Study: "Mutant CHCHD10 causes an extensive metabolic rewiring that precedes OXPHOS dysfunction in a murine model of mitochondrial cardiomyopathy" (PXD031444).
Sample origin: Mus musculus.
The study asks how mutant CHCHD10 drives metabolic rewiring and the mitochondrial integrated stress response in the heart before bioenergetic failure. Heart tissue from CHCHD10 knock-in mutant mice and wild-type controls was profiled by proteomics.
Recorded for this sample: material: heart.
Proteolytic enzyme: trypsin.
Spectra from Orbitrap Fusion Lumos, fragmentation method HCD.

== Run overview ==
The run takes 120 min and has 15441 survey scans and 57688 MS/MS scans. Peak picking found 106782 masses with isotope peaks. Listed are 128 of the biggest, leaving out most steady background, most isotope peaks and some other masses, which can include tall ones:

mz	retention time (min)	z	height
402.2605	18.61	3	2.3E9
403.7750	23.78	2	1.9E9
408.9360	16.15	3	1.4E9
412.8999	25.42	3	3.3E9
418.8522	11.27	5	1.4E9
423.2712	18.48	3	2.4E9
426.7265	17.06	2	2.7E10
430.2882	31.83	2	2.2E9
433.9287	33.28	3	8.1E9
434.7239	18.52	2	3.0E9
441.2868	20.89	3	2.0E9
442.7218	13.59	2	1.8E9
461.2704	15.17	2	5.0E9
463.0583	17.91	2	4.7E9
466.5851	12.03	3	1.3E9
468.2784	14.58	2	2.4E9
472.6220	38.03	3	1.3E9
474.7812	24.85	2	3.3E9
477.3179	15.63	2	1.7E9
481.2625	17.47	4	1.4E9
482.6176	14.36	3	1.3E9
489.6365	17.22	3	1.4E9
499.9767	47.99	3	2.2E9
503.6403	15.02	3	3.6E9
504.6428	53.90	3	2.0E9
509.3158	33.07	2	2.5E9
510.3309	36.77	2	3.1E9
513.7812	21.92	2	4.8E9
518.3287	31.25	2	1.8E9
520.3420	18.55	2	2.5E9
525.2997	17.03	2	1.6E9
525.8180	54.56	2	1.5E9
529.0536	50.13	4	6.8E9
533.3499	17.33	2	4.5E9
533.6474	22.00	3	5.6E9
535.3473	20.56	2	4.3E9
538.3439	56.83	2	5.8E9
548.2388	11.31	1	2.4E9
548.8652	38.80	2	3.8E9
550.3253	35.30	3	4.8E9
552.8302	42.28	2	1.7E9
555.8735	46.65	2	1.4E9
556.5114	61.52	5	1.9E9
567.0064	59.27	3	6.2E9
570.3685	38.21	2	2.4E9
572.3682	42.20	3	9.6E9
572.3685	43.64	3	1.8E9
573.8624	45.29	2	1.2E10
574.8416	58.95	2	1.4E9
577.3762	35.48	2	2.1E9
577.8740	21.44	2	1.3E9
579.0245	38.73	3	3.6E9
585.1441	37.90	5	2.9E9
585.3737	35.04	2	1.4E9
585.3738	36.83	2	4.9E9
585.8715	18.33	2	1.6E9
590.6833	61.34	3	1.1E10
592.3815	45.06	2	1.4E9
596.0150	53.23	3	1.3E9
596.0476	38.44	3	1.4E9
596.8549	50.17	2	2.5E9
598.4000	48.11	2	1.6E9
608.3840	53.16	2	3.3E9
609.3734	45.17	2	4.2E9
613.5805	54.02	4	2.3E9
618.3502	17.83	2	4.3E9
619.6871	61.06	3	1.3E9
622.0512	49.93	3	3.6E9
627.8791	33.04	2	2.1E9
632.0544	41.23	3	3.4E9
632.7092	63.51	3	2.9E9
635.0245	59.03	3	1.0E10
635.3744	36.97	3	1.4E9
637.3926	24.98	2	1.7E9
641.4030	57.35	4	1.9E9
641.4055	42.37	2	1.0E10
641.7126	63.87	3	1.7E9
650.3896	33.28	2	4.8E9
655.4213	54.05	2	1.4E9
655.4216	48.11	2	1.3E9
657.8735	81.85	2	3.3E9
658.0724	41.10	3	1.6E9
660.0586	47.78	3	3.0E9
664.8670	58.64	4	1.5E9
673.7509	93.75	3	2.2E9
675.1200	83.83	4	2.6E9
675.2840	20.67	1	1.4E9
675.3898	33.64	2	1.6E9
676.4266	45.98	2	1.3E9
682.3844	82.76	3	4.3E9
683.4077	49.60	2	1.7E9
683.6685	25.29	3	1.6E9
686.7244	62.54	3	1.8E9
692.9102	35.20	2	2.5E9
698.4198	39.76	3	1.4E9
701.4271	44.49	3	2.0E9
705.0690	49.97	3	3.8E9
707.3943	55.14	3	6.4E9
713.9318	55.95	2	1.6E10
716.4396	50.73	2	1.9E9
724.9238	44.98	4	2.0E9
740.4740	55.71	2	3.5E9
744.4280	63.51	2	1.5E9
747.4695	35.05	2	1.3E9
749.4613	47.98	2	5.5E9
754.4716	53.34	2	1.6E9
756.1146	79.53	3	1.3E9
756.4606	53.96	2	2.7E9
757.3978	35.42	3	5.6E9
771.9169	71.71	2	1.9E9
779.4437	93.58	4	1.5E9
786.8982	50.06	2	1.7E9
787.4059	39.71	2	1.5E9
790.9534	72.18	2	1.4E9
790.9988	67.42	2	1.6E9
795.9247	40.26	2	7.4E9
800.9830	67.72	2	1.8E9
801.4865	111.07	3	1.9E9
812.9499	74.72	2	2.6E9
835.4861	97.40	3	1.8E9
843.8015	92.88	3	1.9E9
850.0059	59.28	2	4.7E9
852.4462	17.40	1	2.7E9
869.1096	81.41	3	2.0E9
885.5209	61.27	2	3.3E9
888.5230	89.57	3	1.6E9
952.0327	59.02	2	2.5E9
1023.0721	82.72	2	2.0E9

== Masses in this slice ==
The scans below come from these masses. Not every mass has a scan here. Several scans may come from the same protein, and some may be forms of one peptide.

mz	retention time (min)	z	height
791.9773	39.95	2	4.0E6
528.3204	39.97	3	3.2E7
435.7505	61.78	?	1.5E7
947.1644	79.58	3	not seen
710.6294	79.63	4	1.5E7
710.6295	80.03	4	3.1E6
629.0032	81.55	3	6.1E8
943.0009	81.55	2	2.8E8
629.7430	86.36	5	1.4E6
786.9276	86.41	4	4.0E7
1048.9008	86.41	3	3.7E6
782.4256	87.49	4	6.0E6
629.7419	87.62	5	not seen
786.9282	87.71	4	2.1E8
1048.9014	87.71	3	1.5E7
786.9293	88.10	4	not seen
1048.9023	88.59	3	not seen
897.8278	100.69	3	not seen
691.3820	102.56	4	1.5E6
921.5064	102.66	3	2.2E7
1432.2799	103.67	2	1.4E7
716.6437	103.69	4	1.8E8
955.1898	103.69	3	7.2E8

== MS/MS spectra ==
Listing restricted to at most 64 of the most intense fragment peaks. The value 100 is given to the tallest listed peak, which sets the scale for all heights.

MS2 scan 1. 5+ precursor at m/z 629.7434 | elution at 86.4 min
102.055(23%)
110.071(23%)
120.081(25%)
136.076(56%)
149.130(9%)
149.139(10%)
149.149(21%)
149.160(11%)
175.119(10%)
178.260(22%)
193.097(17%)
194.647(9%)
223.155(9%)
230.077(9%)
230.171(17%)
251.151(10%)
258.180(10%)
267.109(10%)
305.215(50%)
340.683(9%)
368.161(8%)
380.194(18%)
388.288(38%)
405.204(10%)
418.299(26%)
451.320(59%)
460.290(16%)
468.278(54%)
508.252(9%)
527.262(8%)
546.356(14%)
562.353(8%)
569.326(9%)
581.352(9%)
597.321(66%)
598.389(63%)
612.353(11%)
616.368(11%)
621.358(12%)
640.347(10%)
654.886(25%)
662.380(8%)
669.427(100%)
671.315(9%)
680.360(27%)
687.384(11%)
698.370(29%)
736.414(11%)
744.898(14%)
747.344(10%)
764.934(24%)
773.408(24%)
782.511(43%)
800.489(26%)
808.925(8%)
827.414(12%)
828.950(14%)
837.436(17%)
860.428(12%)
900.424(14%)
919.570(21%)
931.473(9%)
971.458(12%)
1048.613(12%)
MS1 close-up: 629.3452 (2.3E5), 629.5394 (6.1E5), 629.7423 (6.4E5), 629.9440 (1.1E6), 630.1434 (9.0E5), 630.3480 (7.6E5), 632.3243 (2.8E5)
Fragment annotation: 102.055 E immonium, 110.071 H immonium, 120.081 F immonium, 136.076 Y immonium, 223.155 HL-CO internal, 230.077 NN(deam) internal, 251.151 HL internal, 267.109 EH internal, 305.215 whole tag, 368.161 GYF internal, 380.194 LEH internal, 451.320 y1, 460.290 y5 2+, 468.278 b1, 527.262 FLEH internal, 562.353 EK(tmtpro) internal, 569.326 a2, 581.352 y7 2+, 597.321 b2, 598.389 y2, 621.358 b5-H2O 2+, 654.886 y8 2+, 662.380 K(tmtpro)NN(deam) internal, 669.427 y3, 680.360 b3-H2O, 687.384 b6 2+, 698.370 b3, 736.414 y9 2+, 744.898 b7 2+, 764.934 y10 2+, 773.408 b8 2+, 782.511 y4, 808.925 b9 2+, 827.414 b4, 837.436 b10 2+, 919.570 y5, 1048.613 y6
Matches:
* (tmtpro)-YETEK(tmtpro)NN(deam)GAGYFLEHLAFK(tmtpro) 98%

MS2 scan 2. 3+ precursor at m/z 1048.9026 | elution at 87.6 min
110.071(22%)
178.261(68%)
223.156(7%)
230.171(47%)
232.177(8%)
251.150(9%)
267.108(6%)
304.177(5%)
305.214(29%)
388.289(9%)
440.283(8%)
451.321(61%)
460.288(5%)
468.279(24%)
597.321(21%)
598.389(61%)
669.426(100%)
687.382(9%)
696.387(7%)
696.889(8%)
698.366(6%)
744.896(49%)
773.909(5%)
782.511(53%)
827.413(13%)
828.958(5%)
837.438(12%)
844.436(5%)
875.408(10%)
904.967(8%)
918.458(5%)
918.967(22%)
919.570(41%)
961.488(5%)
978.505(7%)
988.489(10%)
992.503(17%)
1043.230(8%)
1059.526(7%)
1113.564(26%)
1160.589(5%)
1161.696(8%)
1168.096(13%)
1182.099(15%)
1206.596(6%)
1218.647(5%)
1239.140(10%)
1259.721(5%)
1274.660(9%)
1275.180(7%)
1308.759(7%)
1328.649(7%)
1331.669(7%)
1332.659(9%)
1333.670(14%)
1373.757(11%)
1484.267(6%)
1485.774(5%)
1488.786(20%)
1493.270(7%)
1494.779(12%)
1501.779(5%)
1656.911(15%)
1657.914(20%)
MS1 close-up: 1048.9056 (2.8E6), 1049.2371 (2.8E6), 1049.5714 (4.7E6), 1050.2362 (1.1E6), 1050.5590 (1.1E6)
Same neutral mass as scan 1, in a different charge state. Recurring here: that scan's b7 2+, b10 2+, y1, y2, y3, y4, y5 and y5 2+.
Fragment annotation: 110.071 H immonium, 223.156 HL-CO internal, 251.150 HL internal, 267.108 EH internal, 305.214 whole tag, 440.283 a1, 451.321 y1, 460.288 y5 2+, 468.279 b1, 597.321 b2, 598.389 y2, 669.426 y3, 687.382 b6 2+, 698.366 b3, 744.896 b7 2+, 782.511 y4, 827.413 b4, 828.958 y12 2+, 837.438 b10 2+, 918.967 b11 2+, 919.570 y5, 992.503 b12 2+, 1043.230 parent-NH3 3+, 1113.564 b14 2+, 1161.696 y7, 1182.099 b15 2+, 1259.721 b5, 1308.759 y8, 1373.757 b6, 1488.786 b7, 1656.911 y12, 1657.914 y12 13C
Matches:
* (tmtpro)-YETEK(tmtpro)NN(deam)GAGYFLEHLAFK(tmtpro) 99%

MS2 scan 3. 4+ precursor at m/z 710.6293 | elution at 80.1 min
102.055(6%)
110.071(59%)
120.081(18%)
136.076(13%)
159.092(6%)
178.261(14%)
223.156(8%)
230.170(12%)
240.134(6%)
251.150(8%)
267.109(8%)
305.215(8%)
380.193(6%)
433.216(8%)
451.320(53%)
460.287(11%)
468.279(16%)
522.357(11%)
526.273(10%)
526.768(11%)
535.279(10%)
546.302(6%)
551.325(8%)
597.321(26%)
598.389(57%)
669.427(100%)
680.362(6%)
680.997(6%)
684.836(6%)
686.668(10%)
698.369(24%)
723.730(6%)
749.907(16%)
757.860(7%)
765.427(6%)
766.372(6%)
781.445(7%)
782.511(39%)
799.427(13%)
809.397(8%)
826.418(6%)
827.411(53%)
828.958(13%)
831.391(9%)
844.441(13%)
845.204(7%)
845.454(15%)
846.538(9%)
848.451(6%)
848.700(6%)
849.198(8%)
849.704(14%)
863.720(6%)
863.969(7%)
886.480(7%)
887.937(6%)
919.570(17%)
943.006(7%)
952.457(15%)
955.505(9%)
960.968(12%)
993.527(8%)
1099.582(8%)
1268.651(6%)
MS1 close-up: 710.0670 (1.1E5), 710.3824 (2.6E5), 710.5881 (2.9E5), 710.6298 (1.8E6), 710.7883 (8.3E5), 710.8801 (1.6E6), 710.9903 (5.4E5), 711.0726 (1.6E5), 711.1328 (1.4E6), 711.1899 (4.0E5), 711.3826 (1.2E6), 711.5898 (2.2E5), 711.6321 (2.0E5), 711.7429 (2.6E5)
Compared with scan 1, the neutral mass is about 305.19 Da lighter. The peaks in common include scan 1's y1, y2, y3, y4, y5 and y5 2+. Moved by the same mass, divided by the ion's charge: that scan's b10 2+ to 684.836.
Fragment annotation: 102.055 E immonium, 110.071 H immonium, 120.081 F immonium, 136.076 Y immonium, 223.156 HL-CO internal, 251.150 HL internal, 267.109 EH internal, 305.215 whole tag, 380.193 LEH internal, 451.320 y1, 460.287 y5 2+, 526.273 b6-H2O 2+, 526.768 b6-NH3 2+, 535.279 b6 2+, 598.389 y2, 669.427 y3, 684.836 b10 2+, 686.668 b15 3+, 757.860 b11-NH3 2+, 766.372 b11 2+, 782.511 y4, 828.958 y12 2+, 831.391 b12-NH3 2+, 887.937 b13-NH3 2+, 919.570 y5, 943.006 y14 2+, 952.457 b14-NH3 2+, 955.505 b5, 960.968 b14 2+
Matches:
* YETEK(tmtpro)NNGAGYFLEHLAFK(tmtpro) 99%

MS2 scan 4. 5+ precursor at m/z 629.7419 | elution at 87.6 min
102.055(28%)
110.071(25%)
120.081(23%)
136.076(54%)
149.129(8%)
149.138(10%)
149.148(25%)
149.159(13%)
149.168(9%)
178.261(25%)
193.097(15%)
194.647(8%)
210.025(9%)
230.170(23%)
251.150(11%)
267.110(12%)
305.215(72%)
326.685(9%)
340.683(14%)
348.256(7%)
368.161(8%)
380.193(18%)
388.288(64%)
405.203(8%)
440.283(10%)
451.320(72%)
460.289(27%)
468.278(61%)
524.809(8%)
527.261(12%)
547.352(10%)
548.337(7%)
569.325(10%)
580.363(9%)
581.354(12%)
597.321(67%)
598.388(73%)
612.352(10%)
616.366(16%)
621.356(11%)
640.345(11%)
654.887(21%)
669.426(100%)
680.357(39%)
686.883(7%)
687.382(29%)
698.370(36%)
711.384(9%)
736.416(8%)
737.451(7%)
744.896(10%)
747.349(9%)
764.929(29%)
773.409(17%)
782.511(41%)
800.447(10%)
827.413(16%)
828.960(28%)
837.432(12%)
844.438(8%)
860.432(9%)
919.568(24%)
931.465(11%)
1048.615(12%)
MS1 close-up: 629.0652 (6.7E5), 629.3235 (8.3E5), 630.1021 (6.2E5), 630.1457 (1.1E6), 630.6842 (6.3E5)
Same precursor as scan 1. Recurring here: scan 1's y4, y5, y5 2+, y6, y7 2+, y8 2+, y9 2+ and y10 2+.
Fragment annotation: 102.055 E immonium, 110.071 H immonium, 120.081 F immonium, 136.076 Y immonium, 251.150 HL internal, 267.110 EH internal, 305.215 whole tag, 368.161 GYF internal, 380.193 LEH internal, 440.283 a1, 451.320 y1, 460.289 y5 2+, 468.278 b1, 524.809 y6 2+, 527.261 FLEH internal, 547.352 K(tmtpro)N internal, 569.325 a2, 581.354 y7 2+, 597.321 b2, 598.388 y2, 621.356 b5-H2O 2+, 654.887 y8 2+, 669.426 y3, 680.357 b3-H2O, 687.382 b6 2+, 698.370 b3, 736.416 y9 2+, 744.896 b7 2+, 764.929 y10 2+, 773.409 b8 2+, 782.511 y4, 800.447 y11 2+, 827.413 b4, 828.960 y12 2+, 837.432 b10 2+, 919.568 y5, 1048.615 y6
Matches:
* (tmtpro)-YETEK(tmtpro)NN(deam)GAGYFLEHLAFK(tmtpro) 98%

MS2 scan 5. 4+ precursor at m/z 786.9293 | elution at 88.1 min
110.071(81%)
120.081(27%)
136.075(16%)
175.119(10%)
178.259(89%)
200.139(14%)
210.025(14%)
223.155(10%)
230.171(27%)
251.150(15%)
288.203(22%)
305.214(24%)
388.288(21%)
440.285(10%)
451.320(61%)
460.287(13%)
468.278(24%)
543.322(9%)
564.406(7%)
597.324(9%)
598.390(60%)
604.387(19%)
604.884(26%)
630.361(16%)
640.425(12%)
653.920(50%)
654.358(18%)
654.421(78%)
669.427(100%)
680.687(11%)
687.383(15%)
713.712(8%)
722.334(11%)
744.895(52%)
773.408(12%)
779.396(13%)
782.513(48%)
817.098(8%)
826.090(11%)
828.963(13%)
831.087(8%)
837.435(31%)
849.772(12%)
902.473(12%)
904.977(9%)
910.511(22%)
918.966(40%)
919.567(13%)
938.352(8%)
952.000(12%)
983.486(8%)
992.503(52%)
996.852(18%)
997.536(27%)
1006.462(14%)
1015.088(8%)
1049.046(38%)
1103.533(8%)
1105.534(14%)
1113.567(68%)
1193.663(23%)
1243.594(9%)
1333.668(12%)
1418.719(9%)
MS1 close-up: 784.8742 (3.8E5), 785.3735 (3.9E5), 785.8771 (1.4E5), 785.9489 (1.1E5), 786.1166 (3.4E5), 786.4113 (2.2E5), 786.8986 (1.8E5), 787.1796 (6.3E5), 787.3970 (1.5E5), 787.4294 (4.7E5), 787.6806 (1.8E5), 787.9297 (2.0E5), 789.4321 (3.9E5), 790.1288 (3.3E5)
The same neutral mass as scan 2, in a different charge state. Recurring here: scan 2's b14 2+, y1, y2, y3, y4, y5, y5 2+ and y12 2+.
Fragment annotation: 110.071 H immonium, 120.081 F immonium, 136.075 Y immonium, 223.155 HL-CO internal, 251.150 HL internal, 305.214 whole tag, 440.285 a1, 451.320 y1, 460.287 y5 2+, 468.278 b1, 597.324 b2, 598.390 y2, 630.361 b5 2+, 669.427 y3, 687.383 b6 2+, 744.895 b7 2+, 773.408 b8 2+, 782.513 y4, 826.090 b16 3+, 828.963 y12 2+, 837.435 b10 2+, 849.772 b17 3+, 918.966 b11 2+, 919.567 y5, 992.503 b12 2+, 1049.046 b13 2+, 1113.567 b14 2+
Matches:
* (tmtpro)-YETEK(tmtpro)NN(deam)GAGYFLEHLAFK(tmtpro) 98%

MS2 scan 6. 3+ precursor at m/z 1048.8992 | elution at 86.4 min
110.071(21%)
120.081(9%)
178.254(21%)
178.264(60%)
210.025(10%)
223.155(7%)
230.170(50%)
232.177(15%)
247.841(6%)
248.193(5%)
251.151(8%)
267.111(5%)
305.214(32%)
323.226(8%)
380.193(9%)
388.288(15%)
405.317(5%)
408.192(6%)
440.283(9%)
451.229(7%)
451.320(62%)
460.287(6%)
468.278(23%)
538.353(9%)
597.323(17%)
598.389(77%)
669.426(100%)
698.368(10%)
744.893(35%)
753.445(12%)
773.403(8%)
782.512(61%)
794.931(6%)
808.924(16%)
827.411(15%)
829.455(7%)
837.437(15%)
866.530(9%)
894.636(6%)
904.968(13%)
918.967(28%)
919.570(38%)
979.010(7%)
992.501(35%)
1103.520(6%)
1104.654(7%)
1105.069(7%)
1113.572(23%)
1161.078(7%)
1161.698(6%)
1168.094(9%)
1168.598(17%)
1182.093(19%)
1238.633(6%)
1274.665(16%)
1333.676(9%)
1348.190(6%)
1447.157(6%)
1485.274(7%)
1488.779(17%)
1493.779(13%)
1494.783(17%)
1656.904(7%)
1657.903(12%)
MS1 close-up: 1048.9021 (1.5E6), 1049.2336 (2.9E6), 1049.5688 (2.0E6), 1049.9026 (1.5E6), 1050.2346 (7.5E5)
Same neutral mass as scan 4, in a different charge state. Shared peaks include scan 4's b8 2+, b10 2+, y1, y2, y3, y4, y5 and y5 2+.
Fragment annotation: 110.071 H immonium, 120.081 F immonium, 223.155 HL-CO internal, 251.151 HL internal, 267.111 EH internal, 305.214 whole tag, 380.193 LEH internal, 440.283 a1, 451.229 EHLA internal, 451.320 y1, 460.287 y5 2+, 468.278 b1, 597.323 b2, 598.389 y2, 669.426 y3, 698.368 b3, 744.893 b7 2+, 773.403 b8 2+, 782.512 y4, 808.924 b9 2+, 827.411 b4, 837.437 b10 2+, 918.967 b11 2+, 919.570 y5, 992.501 b12 2+, 1113.572 b14 2+, 1161.698 y7, 1182.093 b15 2+, 1238.633 b16 2+, 1488.779 b7, 1656.904 y12, 1657.903 y12 13C
Matches:
* (tmtpro)-YETEK(tmtpro)NN(deam)GAGYFLEHLAFK(tmtpro) 98%

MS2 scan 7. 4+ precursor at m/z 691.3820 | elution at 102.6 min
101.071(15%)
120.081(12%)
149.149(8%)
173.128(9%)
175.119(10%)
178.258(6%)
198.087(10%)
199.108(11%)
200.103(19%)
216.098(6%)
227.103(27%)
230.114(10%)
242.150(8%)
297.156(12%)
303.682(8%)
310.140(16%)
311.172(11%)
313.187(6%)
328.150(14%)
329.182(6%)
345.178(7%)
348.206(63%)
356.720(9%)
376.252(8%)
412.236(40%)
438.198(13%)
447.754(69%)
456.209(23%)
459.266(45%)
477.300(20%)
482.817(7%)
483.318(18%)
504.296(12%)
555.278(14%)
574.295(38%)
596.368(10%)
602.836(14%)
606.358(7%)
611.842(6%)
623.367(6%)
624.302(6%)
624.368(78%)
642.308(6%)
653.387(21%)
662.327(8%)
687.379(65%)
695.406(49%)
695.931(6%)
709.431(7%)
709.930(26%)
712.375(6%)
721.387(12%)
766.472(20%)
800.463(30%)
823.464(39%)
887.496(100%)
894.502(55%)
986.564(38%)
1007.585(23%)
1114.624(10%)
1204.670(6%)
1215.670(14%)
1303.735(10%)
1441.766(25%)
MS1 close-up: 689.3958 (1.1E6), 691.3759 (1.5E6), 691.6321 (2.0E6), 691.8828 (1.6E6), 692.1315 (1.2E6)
Fragment annotation: 101.071 Q immonium, 120.081 F immonium, 175.119 y1, 198.087 QS-H2O internal, 199.108 PE-CO internal, 200.103 AQ internal, 216.098 QS internal, 227.103 PE internal, 230.114 TQ internal, 242.150 LQ internal, 310.140 PET-H2O internal, 311.172 LQS-H2O internal, 313.187 QAL internal, 328.150 PET internal, 329.182 LQS internal, 376.252 b1, 456.209 PETQ internal, 459.266 y4, 477.300 b2, 555.278 PETQV internal, 574.295 y5, 596.368 a3, 606.358 b3-H2O, 624.368 b3, 642.308 PETQVS internal, 687.379 y6, 695.406 b4, 712.375 y13-H2O 2+, 721.387 y13 2+, 800.463 y7, 823.464 b5, 887.496 y8, 894.502 b6, 986.564 y9, 1007.585 b7, 1114.624 y10, 1204.670 b9-H2O, 1215.670 y11, 1303.735 b10-H2O, 1441.766 y13
Matches:
* (tmtpro)-ATFAQALQSVPETQVSILDNGLR 99%

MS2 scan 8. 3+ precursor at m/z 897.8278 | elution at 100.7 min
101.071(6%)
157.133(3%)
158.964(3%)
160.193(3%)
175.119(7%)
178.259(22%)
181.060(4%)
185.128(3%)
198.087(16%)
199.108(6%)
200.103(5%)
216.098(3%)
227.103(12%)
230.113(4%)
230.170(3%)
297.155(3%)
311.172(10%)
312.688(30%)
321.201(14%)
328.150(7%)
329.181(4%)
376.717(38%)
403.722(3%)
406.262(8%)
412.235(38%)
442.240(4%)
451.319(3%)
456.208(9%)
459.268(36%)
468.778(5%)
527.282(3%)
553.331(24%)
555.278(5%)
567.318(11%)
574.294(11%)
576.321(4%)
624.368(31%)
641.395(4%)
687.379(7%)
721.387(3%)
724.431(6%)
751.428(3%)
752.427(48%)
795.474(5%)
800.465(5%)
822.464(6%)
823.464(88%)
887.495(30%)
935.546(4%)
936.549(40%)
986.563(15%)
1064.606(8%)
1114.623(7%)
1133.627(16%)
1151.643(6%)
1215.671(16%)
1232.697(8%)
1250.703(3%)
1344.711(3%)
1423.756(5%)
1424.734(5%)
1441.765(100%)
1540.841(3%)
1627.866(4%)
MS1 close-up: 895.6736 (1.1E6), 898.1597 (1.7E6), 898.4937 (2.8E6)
Relative to scan 7, this peptide measures about 71.04 Da lighter. The peaks in common include scan 7's y6, y7, y8, y9, y10, y11, y13 and y13 2+. Shifted by that mass: that scan's b2 to 406.262 (b1 here), b3 to 553.331 (b2 here), b4 to 624.368 (b3 here), b5 to 752.427 (b4 here), b6 to 823.464 (b5 here).
Fragment annotation: 101.071 Q immonium, 157.133 AL-CO internal, 175.119 y1, 185.128 AL internal, 198.087 QS-H2O internal, 199.108 PE-CO internal, 200.103 AQ internal, 216.098 QS internal, 227.103 PE internal, 230.113 TQ internal, 311.172 LQS-H2O internal, 328.150 PET internal, 329.181 LQS internal, 406.262 b1, 442.240 y4-NH3, 456.208 PETQ internal, 459.268 y4, 553.331 b2, 555.278 PETQV internal, 574.294 y5, 624.368 b3, 687.379 y6, 721.387 y13 2+, 724.431 a4, 752.427 b4, 795.474 a5, 800.465 y7, 823.464 b5, 887.495 y8, 936.549 b6, 986.563 y9, 1064.606 b7, 1114.623 y10, 1133.627 b8-H2O, 1151.643 b8, 1215.671 y11, 1232.697 b9-H2O, 1250.703 b9, 1344.711 y12, 1423.756 y13-H2O, 1424.734 y13-NH3, 1441.765 y13, 1540.841 y14, 1627.866 y15
Matches:
* (tmtpro)-TFAQALQSVPETQVSILDNGLR 99%

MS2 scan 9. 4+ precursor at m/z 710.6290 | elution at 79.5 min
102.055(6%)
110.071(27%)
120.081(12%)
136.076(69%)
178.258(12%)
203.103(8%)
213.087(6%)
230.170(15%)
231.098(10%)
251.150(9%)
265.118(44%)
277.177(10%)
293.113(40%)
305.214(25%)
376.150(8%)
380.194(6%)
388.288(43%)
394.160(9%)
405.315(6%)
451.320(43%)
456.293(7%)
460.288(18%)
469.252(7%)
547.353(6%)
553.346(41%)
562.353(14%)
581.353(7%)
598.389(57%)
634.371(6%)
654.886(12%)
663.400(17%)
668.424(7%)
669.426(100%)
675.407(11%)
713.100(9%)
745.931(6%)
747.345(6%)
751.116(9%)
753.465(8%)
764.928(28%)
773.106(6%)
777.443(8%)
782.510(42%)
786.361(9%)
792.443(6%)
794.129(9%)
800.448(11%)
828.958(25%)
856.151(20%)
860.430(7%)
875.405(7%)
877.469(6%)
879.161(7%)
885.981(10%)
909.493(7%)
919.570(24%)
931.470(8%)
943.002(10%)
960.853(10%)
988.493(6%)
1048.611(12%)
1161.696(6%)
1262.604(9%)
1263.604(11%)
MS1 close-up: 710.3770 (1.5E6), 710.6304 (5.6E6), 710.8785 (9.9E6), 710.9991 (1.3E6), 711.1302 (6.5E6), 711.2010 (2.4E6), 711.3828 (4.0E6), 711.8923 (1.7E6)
The same precursor as scan 3. Recurring here: that scan's y1, y2, y3, y4, y5, y5 2+, y12 2+ and y14 2+.
Fragment annotation: 102.055 E immonium, 110.071 H immonium, 120.081 F immonium, 136.076 Y immonium, 203.103 ET-CO internal, 213.087 ET-H2O internal, 231.098 ET internal, 251.150 HL internal, 265.118 a2, 293.113 b2, 305.214 whole tag, 376.150 b3-H2O, 380.194 LEH internal, 394.160 b3, 451.320 y1, 460.288 y5 2+, 469.252 b5-H2O 2+, 547.353 K(tmtpro)N internal, 562.353 EK(tmtpro) internal, 581.353 y7 2+, 598.389 y2, 654.886 y8 2+, 663.400 TEK(tmtpro) internal, 669.426 y3, 764.928 y10 2+, 773.106 y15 3+, 777.443 TEK(tmtpro)N internal, 782.510 y4, 792.443 ETEK(tmtpro) internal, 800.448 y11 2+, 828.958 y12 2+, 877.469 y13-NH3 2+, 885.981 y13 2+, 919.570 y5, 943.002 y14 2+, 1048.611 y6, 1161.696 y7
Matches:
* YETEK(tmtpro)NNGAGYFLEHLAFK(tmtpro) 99%

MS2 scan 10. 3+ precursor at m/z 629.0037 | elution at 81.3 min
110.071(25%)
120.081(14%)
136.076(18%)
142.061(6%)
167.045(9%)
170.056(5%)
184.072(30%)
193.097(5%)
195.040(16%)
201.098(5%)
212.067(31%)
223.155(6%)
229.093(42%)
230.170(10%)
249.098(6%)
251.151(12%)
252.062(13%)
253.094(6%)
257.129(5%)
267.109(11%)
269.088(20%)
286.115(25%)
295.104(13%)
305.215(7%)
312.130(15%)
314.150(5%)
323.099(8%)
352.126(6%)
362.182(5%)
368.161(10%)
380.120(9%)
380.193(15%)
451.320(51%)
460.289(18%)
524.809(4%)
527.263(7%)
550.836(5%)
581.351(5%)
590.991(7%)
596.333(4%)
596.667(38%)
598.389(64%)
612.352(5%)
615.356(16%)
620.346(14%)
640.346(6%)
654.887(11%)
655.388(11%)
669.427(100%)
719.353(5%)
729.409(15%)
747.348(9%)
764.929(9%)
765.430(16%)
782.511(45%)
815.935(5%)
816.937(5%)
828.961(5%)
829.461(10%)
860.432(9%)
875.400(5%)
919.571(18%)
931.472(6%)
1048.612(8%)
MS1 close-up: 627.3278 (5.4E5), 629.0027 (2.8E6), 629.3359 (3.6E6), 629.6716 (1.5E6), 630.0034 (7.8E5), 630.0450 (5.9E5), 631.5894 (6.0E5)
Against scan 9, this peptide measures about 954.50 Da lighter. Shared peaks include that scan's y4, y5, y5 2+, y6, y7 2+, y8 2+, y10 2+ and y12 2+.
Fragment annotation: 110.071 H immonium, 120.081 F immonium, 136.076 Y immonium, 201.098 a2, 212.067 b2-NH3, 223.155 HL-CO internal, 229.093 b2, 249.098 EH-H2O internal, 251.151 HL internal, 267.109 EH internal, 269.088 b3-NH3, 286.115 b3, 305.215 whole tag, 362.182 LEH-H2O internal, 368.161 GYF internal, 380.193 LEH internal, 451.320 y1, 460.289 y5 2+, 524.809 y6 2+, 527.263 FLEH internal, 581.351 y7 2+, 590.991 y13 3+, 598.389 y2, 654.887 y8 2+, 655.388 y8 2+ 13C, 669.427 y3, 764.929 y10 2+, 765.430 y10 2+ 13C, 782.511 y4, 828.961 y12 2+, 919.571 y5, 1048.612 y6
Matches:
* NNGAGYFLEHLAFK(tmtpro) 99%

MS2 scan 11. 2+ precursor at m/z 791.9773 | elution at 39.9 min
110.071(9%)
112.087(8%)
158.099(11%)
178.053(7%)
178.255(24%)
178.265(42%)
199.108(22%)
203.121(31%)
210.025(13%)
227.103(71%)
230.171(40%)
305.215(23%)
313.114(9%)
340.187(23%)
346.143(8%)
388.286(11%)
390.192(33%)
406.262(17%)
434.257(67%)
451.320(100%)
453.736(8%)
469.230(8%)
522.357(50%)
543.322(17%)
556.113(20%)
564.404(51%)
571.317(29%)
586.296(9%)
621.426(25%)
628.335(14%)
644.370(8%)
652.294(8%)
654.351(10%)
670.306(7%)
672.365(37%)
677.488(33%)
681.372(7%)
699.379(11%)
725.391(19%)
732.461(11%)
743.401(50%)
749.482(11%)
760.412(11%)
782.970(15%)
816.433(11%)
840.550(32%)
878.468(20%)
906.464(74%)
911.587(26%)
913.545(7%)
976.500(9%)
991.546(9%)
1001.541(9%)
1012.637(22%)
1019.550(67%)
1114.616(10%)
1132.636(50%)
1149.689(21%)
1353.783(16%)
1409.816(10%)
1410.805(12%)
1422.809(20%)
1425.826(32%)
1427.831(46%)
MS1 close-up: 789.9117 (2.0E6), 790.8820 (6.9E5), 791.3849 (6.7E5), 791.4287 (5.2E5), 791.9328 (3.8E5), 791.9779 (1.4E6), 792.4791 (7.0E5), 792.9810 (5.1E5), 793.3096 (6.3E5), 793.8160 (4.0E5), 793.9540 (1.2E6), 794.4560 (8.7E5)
Fragment annotation: 110.071 H immonium, 305.215 whole tag, 406.262 a1, 434.257 b1, 451.320 y1, 453.736 b5 2+, 543.322 a2, 564.404 y2, 571.317 b2, 644.370 a3, 654.351 b3-H2O, 672.365 b3, 677.488 y3, 725.391 b4-H2O, 743.401 b4, 782.970 parent-H2O 2+, 840.550 y4, 878.468 a5, 906.464 b5, 911.587 y5, 1001.541 b6-H2O, 1012.637 y6, 1019.550 b6, 1114.616 b7-H2O, 1132.636 b7, 1149.689 y7
Matches:
* (tmtpro)-EHTAYLIK(tmtpro) 99%

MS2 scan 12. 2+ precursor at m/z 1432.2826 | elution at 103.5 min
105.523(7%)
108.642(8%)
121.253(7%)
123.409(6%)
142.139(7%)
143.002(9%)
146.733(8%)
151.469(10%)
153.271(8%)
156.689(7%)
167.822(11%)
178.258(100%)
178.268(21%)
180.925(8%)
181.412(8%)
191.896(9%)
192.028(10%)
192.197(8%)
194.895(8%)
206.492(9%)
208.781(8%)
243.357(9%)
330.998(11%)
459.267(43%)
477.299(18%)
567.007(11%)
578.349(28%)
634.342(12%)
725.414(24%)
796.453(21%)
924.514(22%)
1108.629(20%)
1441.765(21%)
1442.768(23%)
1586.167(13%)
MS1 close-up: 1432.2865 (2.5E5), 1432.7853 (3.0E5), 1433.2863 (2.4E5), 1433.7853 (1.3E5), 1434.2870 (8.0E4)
Compared with scan 7, this peptide measures about 101.05 Da heavier. Shared peaks include that scan's y4 and y13. Shifted by that mass: that scan's b1 to 477.299 (b2 here), b2 to 578.349 (b3 here), b3 to 725.414 (b4 here), b4 to 796.453 (b5 here), b5 to 924.514 (b6 here).
Fragment annotation: 459.267 y4, 477.299 b2, 578.349 b3, 725.414 b4, 796.453 b5, 924.514 b6, 1108.629 b8, 1441.765 y13, 1442.768 y13 13C
Matches:
* (tmtpro)-TATFAQALQSVPETQVSILDNGLR 90%

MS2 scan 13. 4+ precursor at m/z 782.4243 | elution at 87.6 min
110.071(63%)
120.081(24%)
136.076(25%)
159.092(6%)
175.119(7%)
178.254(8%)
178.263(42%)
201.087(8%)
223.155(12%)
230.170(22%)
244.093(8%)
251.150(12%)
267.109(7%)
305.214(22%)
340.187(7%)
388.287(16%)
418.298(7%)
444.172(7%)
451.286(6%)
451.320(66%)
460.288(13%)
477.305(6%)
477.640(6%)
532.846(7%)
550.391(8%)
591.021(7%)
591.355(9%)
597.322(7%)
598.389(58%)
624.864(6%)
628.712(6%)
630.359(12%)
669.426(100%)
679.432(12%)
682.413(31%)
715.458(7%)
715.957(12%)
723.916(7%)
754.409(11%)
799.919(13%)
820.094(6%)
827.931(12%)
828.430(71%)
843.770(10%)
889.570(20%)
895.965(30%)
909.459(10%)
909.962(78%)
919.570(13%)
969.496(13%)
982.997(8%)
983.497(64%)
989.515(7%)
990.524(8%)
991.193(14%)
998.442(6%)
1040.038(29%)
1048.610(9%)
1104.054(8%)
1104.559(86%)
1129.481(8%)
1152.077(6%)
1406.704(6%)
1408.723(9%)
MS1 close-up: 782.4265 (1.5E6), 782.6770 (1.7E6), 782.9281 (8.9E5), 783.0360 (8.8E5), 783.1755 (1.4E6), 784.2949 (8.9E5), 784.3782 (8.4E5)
Fragment annotation: 110.071 H immonium, 120.081 F immonium, 136.076 Y immonium, 223.155 HL-CO internal, 251.150 HL internal, 267.109 EH internal, 305.214 whole tag, 451.320 y1, 460.288 y5 2+, 597.322 b2, 598.389 y2, 630.359 b5 2+, 669.426 y3, 799.919 b9 2+, 820.094 b16 3+, 828.430 b10 2+, 843.770 b17 3+, 909.962 b11 2+, 919.570 y5, 983.497 b12 2+, 1040.038 b13 2+, 1048.610 y6, 1104.559 b14 2+
Matches:
* (tmtpro)-YETEK(tmtpro)N(-nh3)NGAGYFLEHLAFK(tmtpro) 35%
* (tmtpro)-YETEK(tmtpro)NN(-nh3)GAGYFLEHLAFK(tmtpro) 35%
The peaks do not settle the modification site.

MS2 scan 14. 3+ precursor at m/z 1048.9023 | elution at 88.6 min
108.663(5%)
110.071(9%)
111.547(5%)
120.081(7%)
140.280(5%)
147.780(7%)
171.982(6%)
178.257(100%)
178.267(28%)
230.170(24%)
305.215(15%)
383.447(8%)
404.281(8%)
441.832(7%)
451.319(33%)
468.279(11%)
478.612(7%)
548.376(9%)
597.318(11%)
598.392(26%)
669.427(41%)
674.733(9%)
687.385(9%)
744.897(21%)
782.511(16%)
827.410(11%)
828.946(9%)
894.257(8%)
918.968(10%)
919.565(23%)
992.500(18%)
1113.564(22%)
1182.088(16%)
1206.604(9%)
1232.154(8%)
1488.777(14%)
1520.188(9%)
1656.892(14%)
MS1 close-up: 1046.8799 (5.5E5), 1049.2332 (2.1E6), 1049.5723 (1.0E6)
The same precursor as scan 2. Recurring here: scan 2's b15 2+, y1, y2, y3, y4, y5, y12 and y12 2+.
Fragment annotation: 110.071 H immonium, 120.081 F immonium, 305.215 whole tag, 451.319 y1, 468.279 b1, 597.318 b2, 598.392 y2, 669.427 y3, 687.385 b6 2+, 744.897 b7 2+, 782.511 y4, 827.410 b4, 828.946 y12 2+, 918.968 b11 2+, 919.565 y5, 992.500 b12 2+, 1113.564 b14 2+, 1182.088 b15 2+, 1488.777 b7, 1656.892 y12
Matches:
* (tmtpro)-YETEK(tmtpro)NN(deam)GAGYFLEHLAFK(tmtpro) 99%

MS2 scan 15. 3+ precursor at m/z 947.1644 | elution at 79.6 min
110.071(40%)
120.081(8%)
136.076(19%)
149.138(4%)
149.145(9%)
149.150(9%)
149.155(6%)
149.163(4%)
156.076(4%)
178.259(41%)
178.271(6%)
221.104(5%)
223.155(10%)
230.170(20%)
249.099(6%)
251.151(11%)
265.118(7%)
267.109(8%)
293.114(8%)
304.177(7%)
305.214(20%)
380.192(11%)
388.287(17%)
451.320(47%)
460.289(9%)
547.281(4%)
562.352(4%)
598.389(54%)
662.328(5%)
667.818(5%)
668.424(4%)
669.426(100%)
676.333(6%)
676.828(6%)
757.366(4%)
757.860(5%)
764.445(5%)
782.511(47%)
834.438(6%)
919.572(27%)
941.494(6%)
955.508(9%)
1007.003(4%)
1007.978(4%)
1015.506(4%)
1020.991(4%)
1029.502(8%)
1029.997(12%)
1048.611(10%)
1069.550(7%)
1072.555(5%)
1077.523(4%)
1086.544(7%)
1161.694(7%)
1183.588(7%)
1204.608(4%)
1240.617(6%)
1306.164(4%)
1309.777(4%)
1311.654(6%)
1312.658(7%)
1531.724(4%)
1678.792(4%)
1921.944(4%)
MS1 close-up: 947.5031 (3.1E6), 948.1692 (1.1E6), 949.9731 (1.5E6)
The same neutral mass as scan 9, in a different charge state and at about the same time. Shared peaks include scan 9's y1, y2, y3, y4, y5, y5 2+, y6 and y7.
Fragment annotation: 110.071 H immonium, 120.081 F immonium, 136.076 Y immonium, 223.155 HL-CO internal, 249.099 EH-H2O internal, 251.151 HL internal, 265.118 a2, 267.109 EH internal, 293.114 b2, 305.214 whole tag, 380.192 LEH internal, 451.320 y1, 460.289 y5 2+, 562.352 EK(tmtpro) internal, 598.389 y2, 669.426 y3, 676.333 b10-NH3 2+, 757.366 b11-H2O 2+, 757.860 b11-NH3 2+, 782.511 y4, 919.572 y5, 941.494 parent-NH3 3+, 955.508 b5, 1020.991 b15-NH3 2+, 1029.502 b15 2+, 1029.997 b15 2+ 13C, 1048.611 y6, 1069.550 b6, 1077.523 b16-NH3 2+, 1161.694 y7, 1183.588 b7, 1240.617 b8, 1311.654 b9, 1312.658 b9 13C, 1531.724 b11, 1678.792 b12
Matches:
* YETEK(tmtpro)NNGAGYFLEHLAFK(tmtpro) 90%

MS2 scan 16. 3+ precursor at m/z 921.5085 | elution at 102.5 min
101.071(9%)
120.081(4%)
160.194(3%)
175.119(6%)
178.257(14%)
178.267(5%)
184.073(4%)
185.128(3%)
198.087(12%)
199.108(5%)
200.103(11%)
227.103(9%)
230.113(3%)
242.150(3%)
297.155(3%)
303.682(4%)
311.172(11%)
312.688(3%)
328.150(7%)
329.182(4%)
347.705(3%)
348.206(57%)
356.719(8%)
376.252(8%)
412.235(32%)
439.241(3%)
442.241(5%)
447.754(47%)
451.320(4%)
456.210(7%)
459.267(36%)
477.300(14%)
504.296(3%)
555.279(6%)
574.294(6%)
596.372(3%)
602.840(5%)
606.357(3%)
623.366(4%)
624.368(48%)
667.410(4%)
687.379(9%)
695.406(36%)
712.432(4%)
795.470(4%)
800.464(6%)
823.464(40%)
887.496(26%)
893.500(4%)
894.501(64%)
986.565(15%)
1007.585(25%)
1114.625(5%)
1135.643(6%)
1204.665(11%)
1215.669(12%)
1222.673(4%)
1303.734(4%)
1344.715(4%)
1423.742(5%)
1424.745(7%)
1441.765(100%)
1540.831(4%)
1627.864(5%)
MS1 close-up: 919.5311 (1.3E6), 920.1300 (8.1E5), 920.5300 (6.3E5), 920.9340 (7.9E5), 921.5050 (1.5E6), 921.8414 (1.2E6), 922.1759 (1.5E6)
The same neutral mass as scan 7, at another charge and at about the same time. Shared peaks include that scan's y5, y6, y7, y8, y9, y10, y11 and y13.
Fragment annotation: 101.071 Q immonium, 120.081 F immonium, 175.119 y1, 185.128 AL internal, 199.108 PE-CO internal, 200.103 AQ internal, 227.103 PE internal, 230.113 TQ internal, 242.150 LQ internal, 311.172 LQS-H2O internal, 328.150 PET internal, 329.182 LQS internal, 376.252 b1, 442.241 y4-NH3, 456.210 PETQ internal, 459.267 y4, 477.300 b2, 555.279 PETQV internal, 574.294 y5, 596.372 a3, 606.357 b3-H2O, 624.368 b3, 667.410 a4, 687.379 y6, 695.406 b4, 795.470 a5, 800.464 y7, 823.464 b5, 887.496 y8, 894.501 b6, 986.565 y9, 1007.585 b7, 1114.625 y10, 1135.643 b8, 1204.665 b9-H2O, 1215.669 y11, 1222.673 b9, 1303.734 b10-H2O, 1344.715 y12, 1424.745 y13-NH3, 1441.765 y13, 1540.831 y14, 1627.864 y15
Matches:
* (tmtpro)-ATFAQALQSVPETQVSILDNGLR 99%

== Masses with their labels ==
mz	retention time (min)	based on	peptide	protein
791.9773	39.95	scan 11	(tmtpro)-EHTAYLIK(tmtpro)	Uqcrc1
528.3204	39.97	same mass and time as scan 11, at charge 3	(tmtpro)-EHTAYLIK(tmtpro)	Uqcrc1
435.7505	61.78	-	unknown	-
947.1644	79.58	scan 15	YETEK(tmtpro)NNGAGYFLEHLAFK(tmtpro)	Uqcrc1
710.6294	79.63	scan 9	YETEK(tmtpro)NNGAGYFLEHLAFK(tmtpro)	Uqcrc1
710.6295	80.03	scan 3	YETEK(tmtpro)NNGAGYFLEHLAFK(tmtpro)	Uqcrc1
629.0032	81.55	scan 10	NNGAGYFLEHLAFK(tmtpro)	Uqcrc1
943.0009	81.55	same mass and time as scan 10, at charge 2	NNGAGYFLEHLAFK(tmtpro)	Uqcrc1
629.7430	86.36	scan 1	(tmtpro)-YETEK(tmtpro)NN(deam)GAGYFLEHLAFK(tmtpro)	Uqcrc1
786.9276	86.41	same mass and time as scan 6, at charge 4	(tmtpro)-YETEK(tmtpro)NN(deam)GAGYFLEHLAFK(tmtpro)	Uqcrc1
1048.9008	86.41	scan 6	(tmtpro)-YETEK(tmtpro)NN(deam)GAGYFLEHLAFK(tmtpro)	Uqcrc1
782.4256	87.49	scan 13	(tmtpro)-YETEK(tmtpro)N(-nh3)NGAGYFLEHLAFK(tmtpro) (only a guess)	Uqcrc1, if the peptide is right
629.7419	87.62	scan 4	(tmtpro)-YETEK(tmtpro)NN(deam)GAGYFLEHLAFK(tmtpro)	Uqcrc1
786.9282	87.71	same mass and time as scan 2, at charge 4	(tmtpro)-YETEK(tmtpro)NN(deam)GAGYFLEHLAFK(tmtpro)	Uqcrc1
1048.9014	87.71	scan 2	(tmtpro)-YETEK(tmtpro)NN(deam)GAGYFLEHLAFK(tmtpro)	Uqcrc1
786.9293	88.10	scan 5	(tmtpro)-YETEK(tmtpro)NN(deam)GAGYFLEHLAFK(tmtpro)	Uqcrc1
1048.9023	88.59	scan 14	(tmtpro)-YETEK(tmtpro)NN(deam)GAGYFLEHLAFK(tmtpro)	Uqcrc1
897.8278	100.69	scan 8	(tmtpro)-TFAQALQSVPETQVSILDNGLR	Uqcrc1
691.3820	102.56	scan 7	(tmtpro)-ATFAQALQSVPETQVSILDNGLR	Uqcrc1
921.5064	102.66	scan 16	(tmtpro)-ATFAQALQSVPETQVSILDNGLR	Uqcrc1
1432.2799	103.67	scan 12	(tmtpro)-TATFAQALQSVPETQVSILDNGLR	Uqcrc1
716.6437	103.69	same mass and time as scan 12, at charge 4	(tmtpro)-TATFAQALQSVPETQVSILDNGLR	Uqcrc1
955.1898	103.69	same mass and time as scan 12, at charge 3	(tmtpro)-TATFAQALQSVPETQVSILDNGLR	Uqcrc1

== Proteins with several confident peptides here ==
- Scans 1, 2, 3, 4, 5, 6, 7, 8, 9, 10, 11, 12, 14, 15 and 16: 6 peptides of Cytochrome b-c1 complex subunit 1, mitochondrial (Uqcrc1, Q9CZ13). These scans cover residues 35-58, 81-99 and 127-134 of its 480 residues. Scan 13 may belong here too.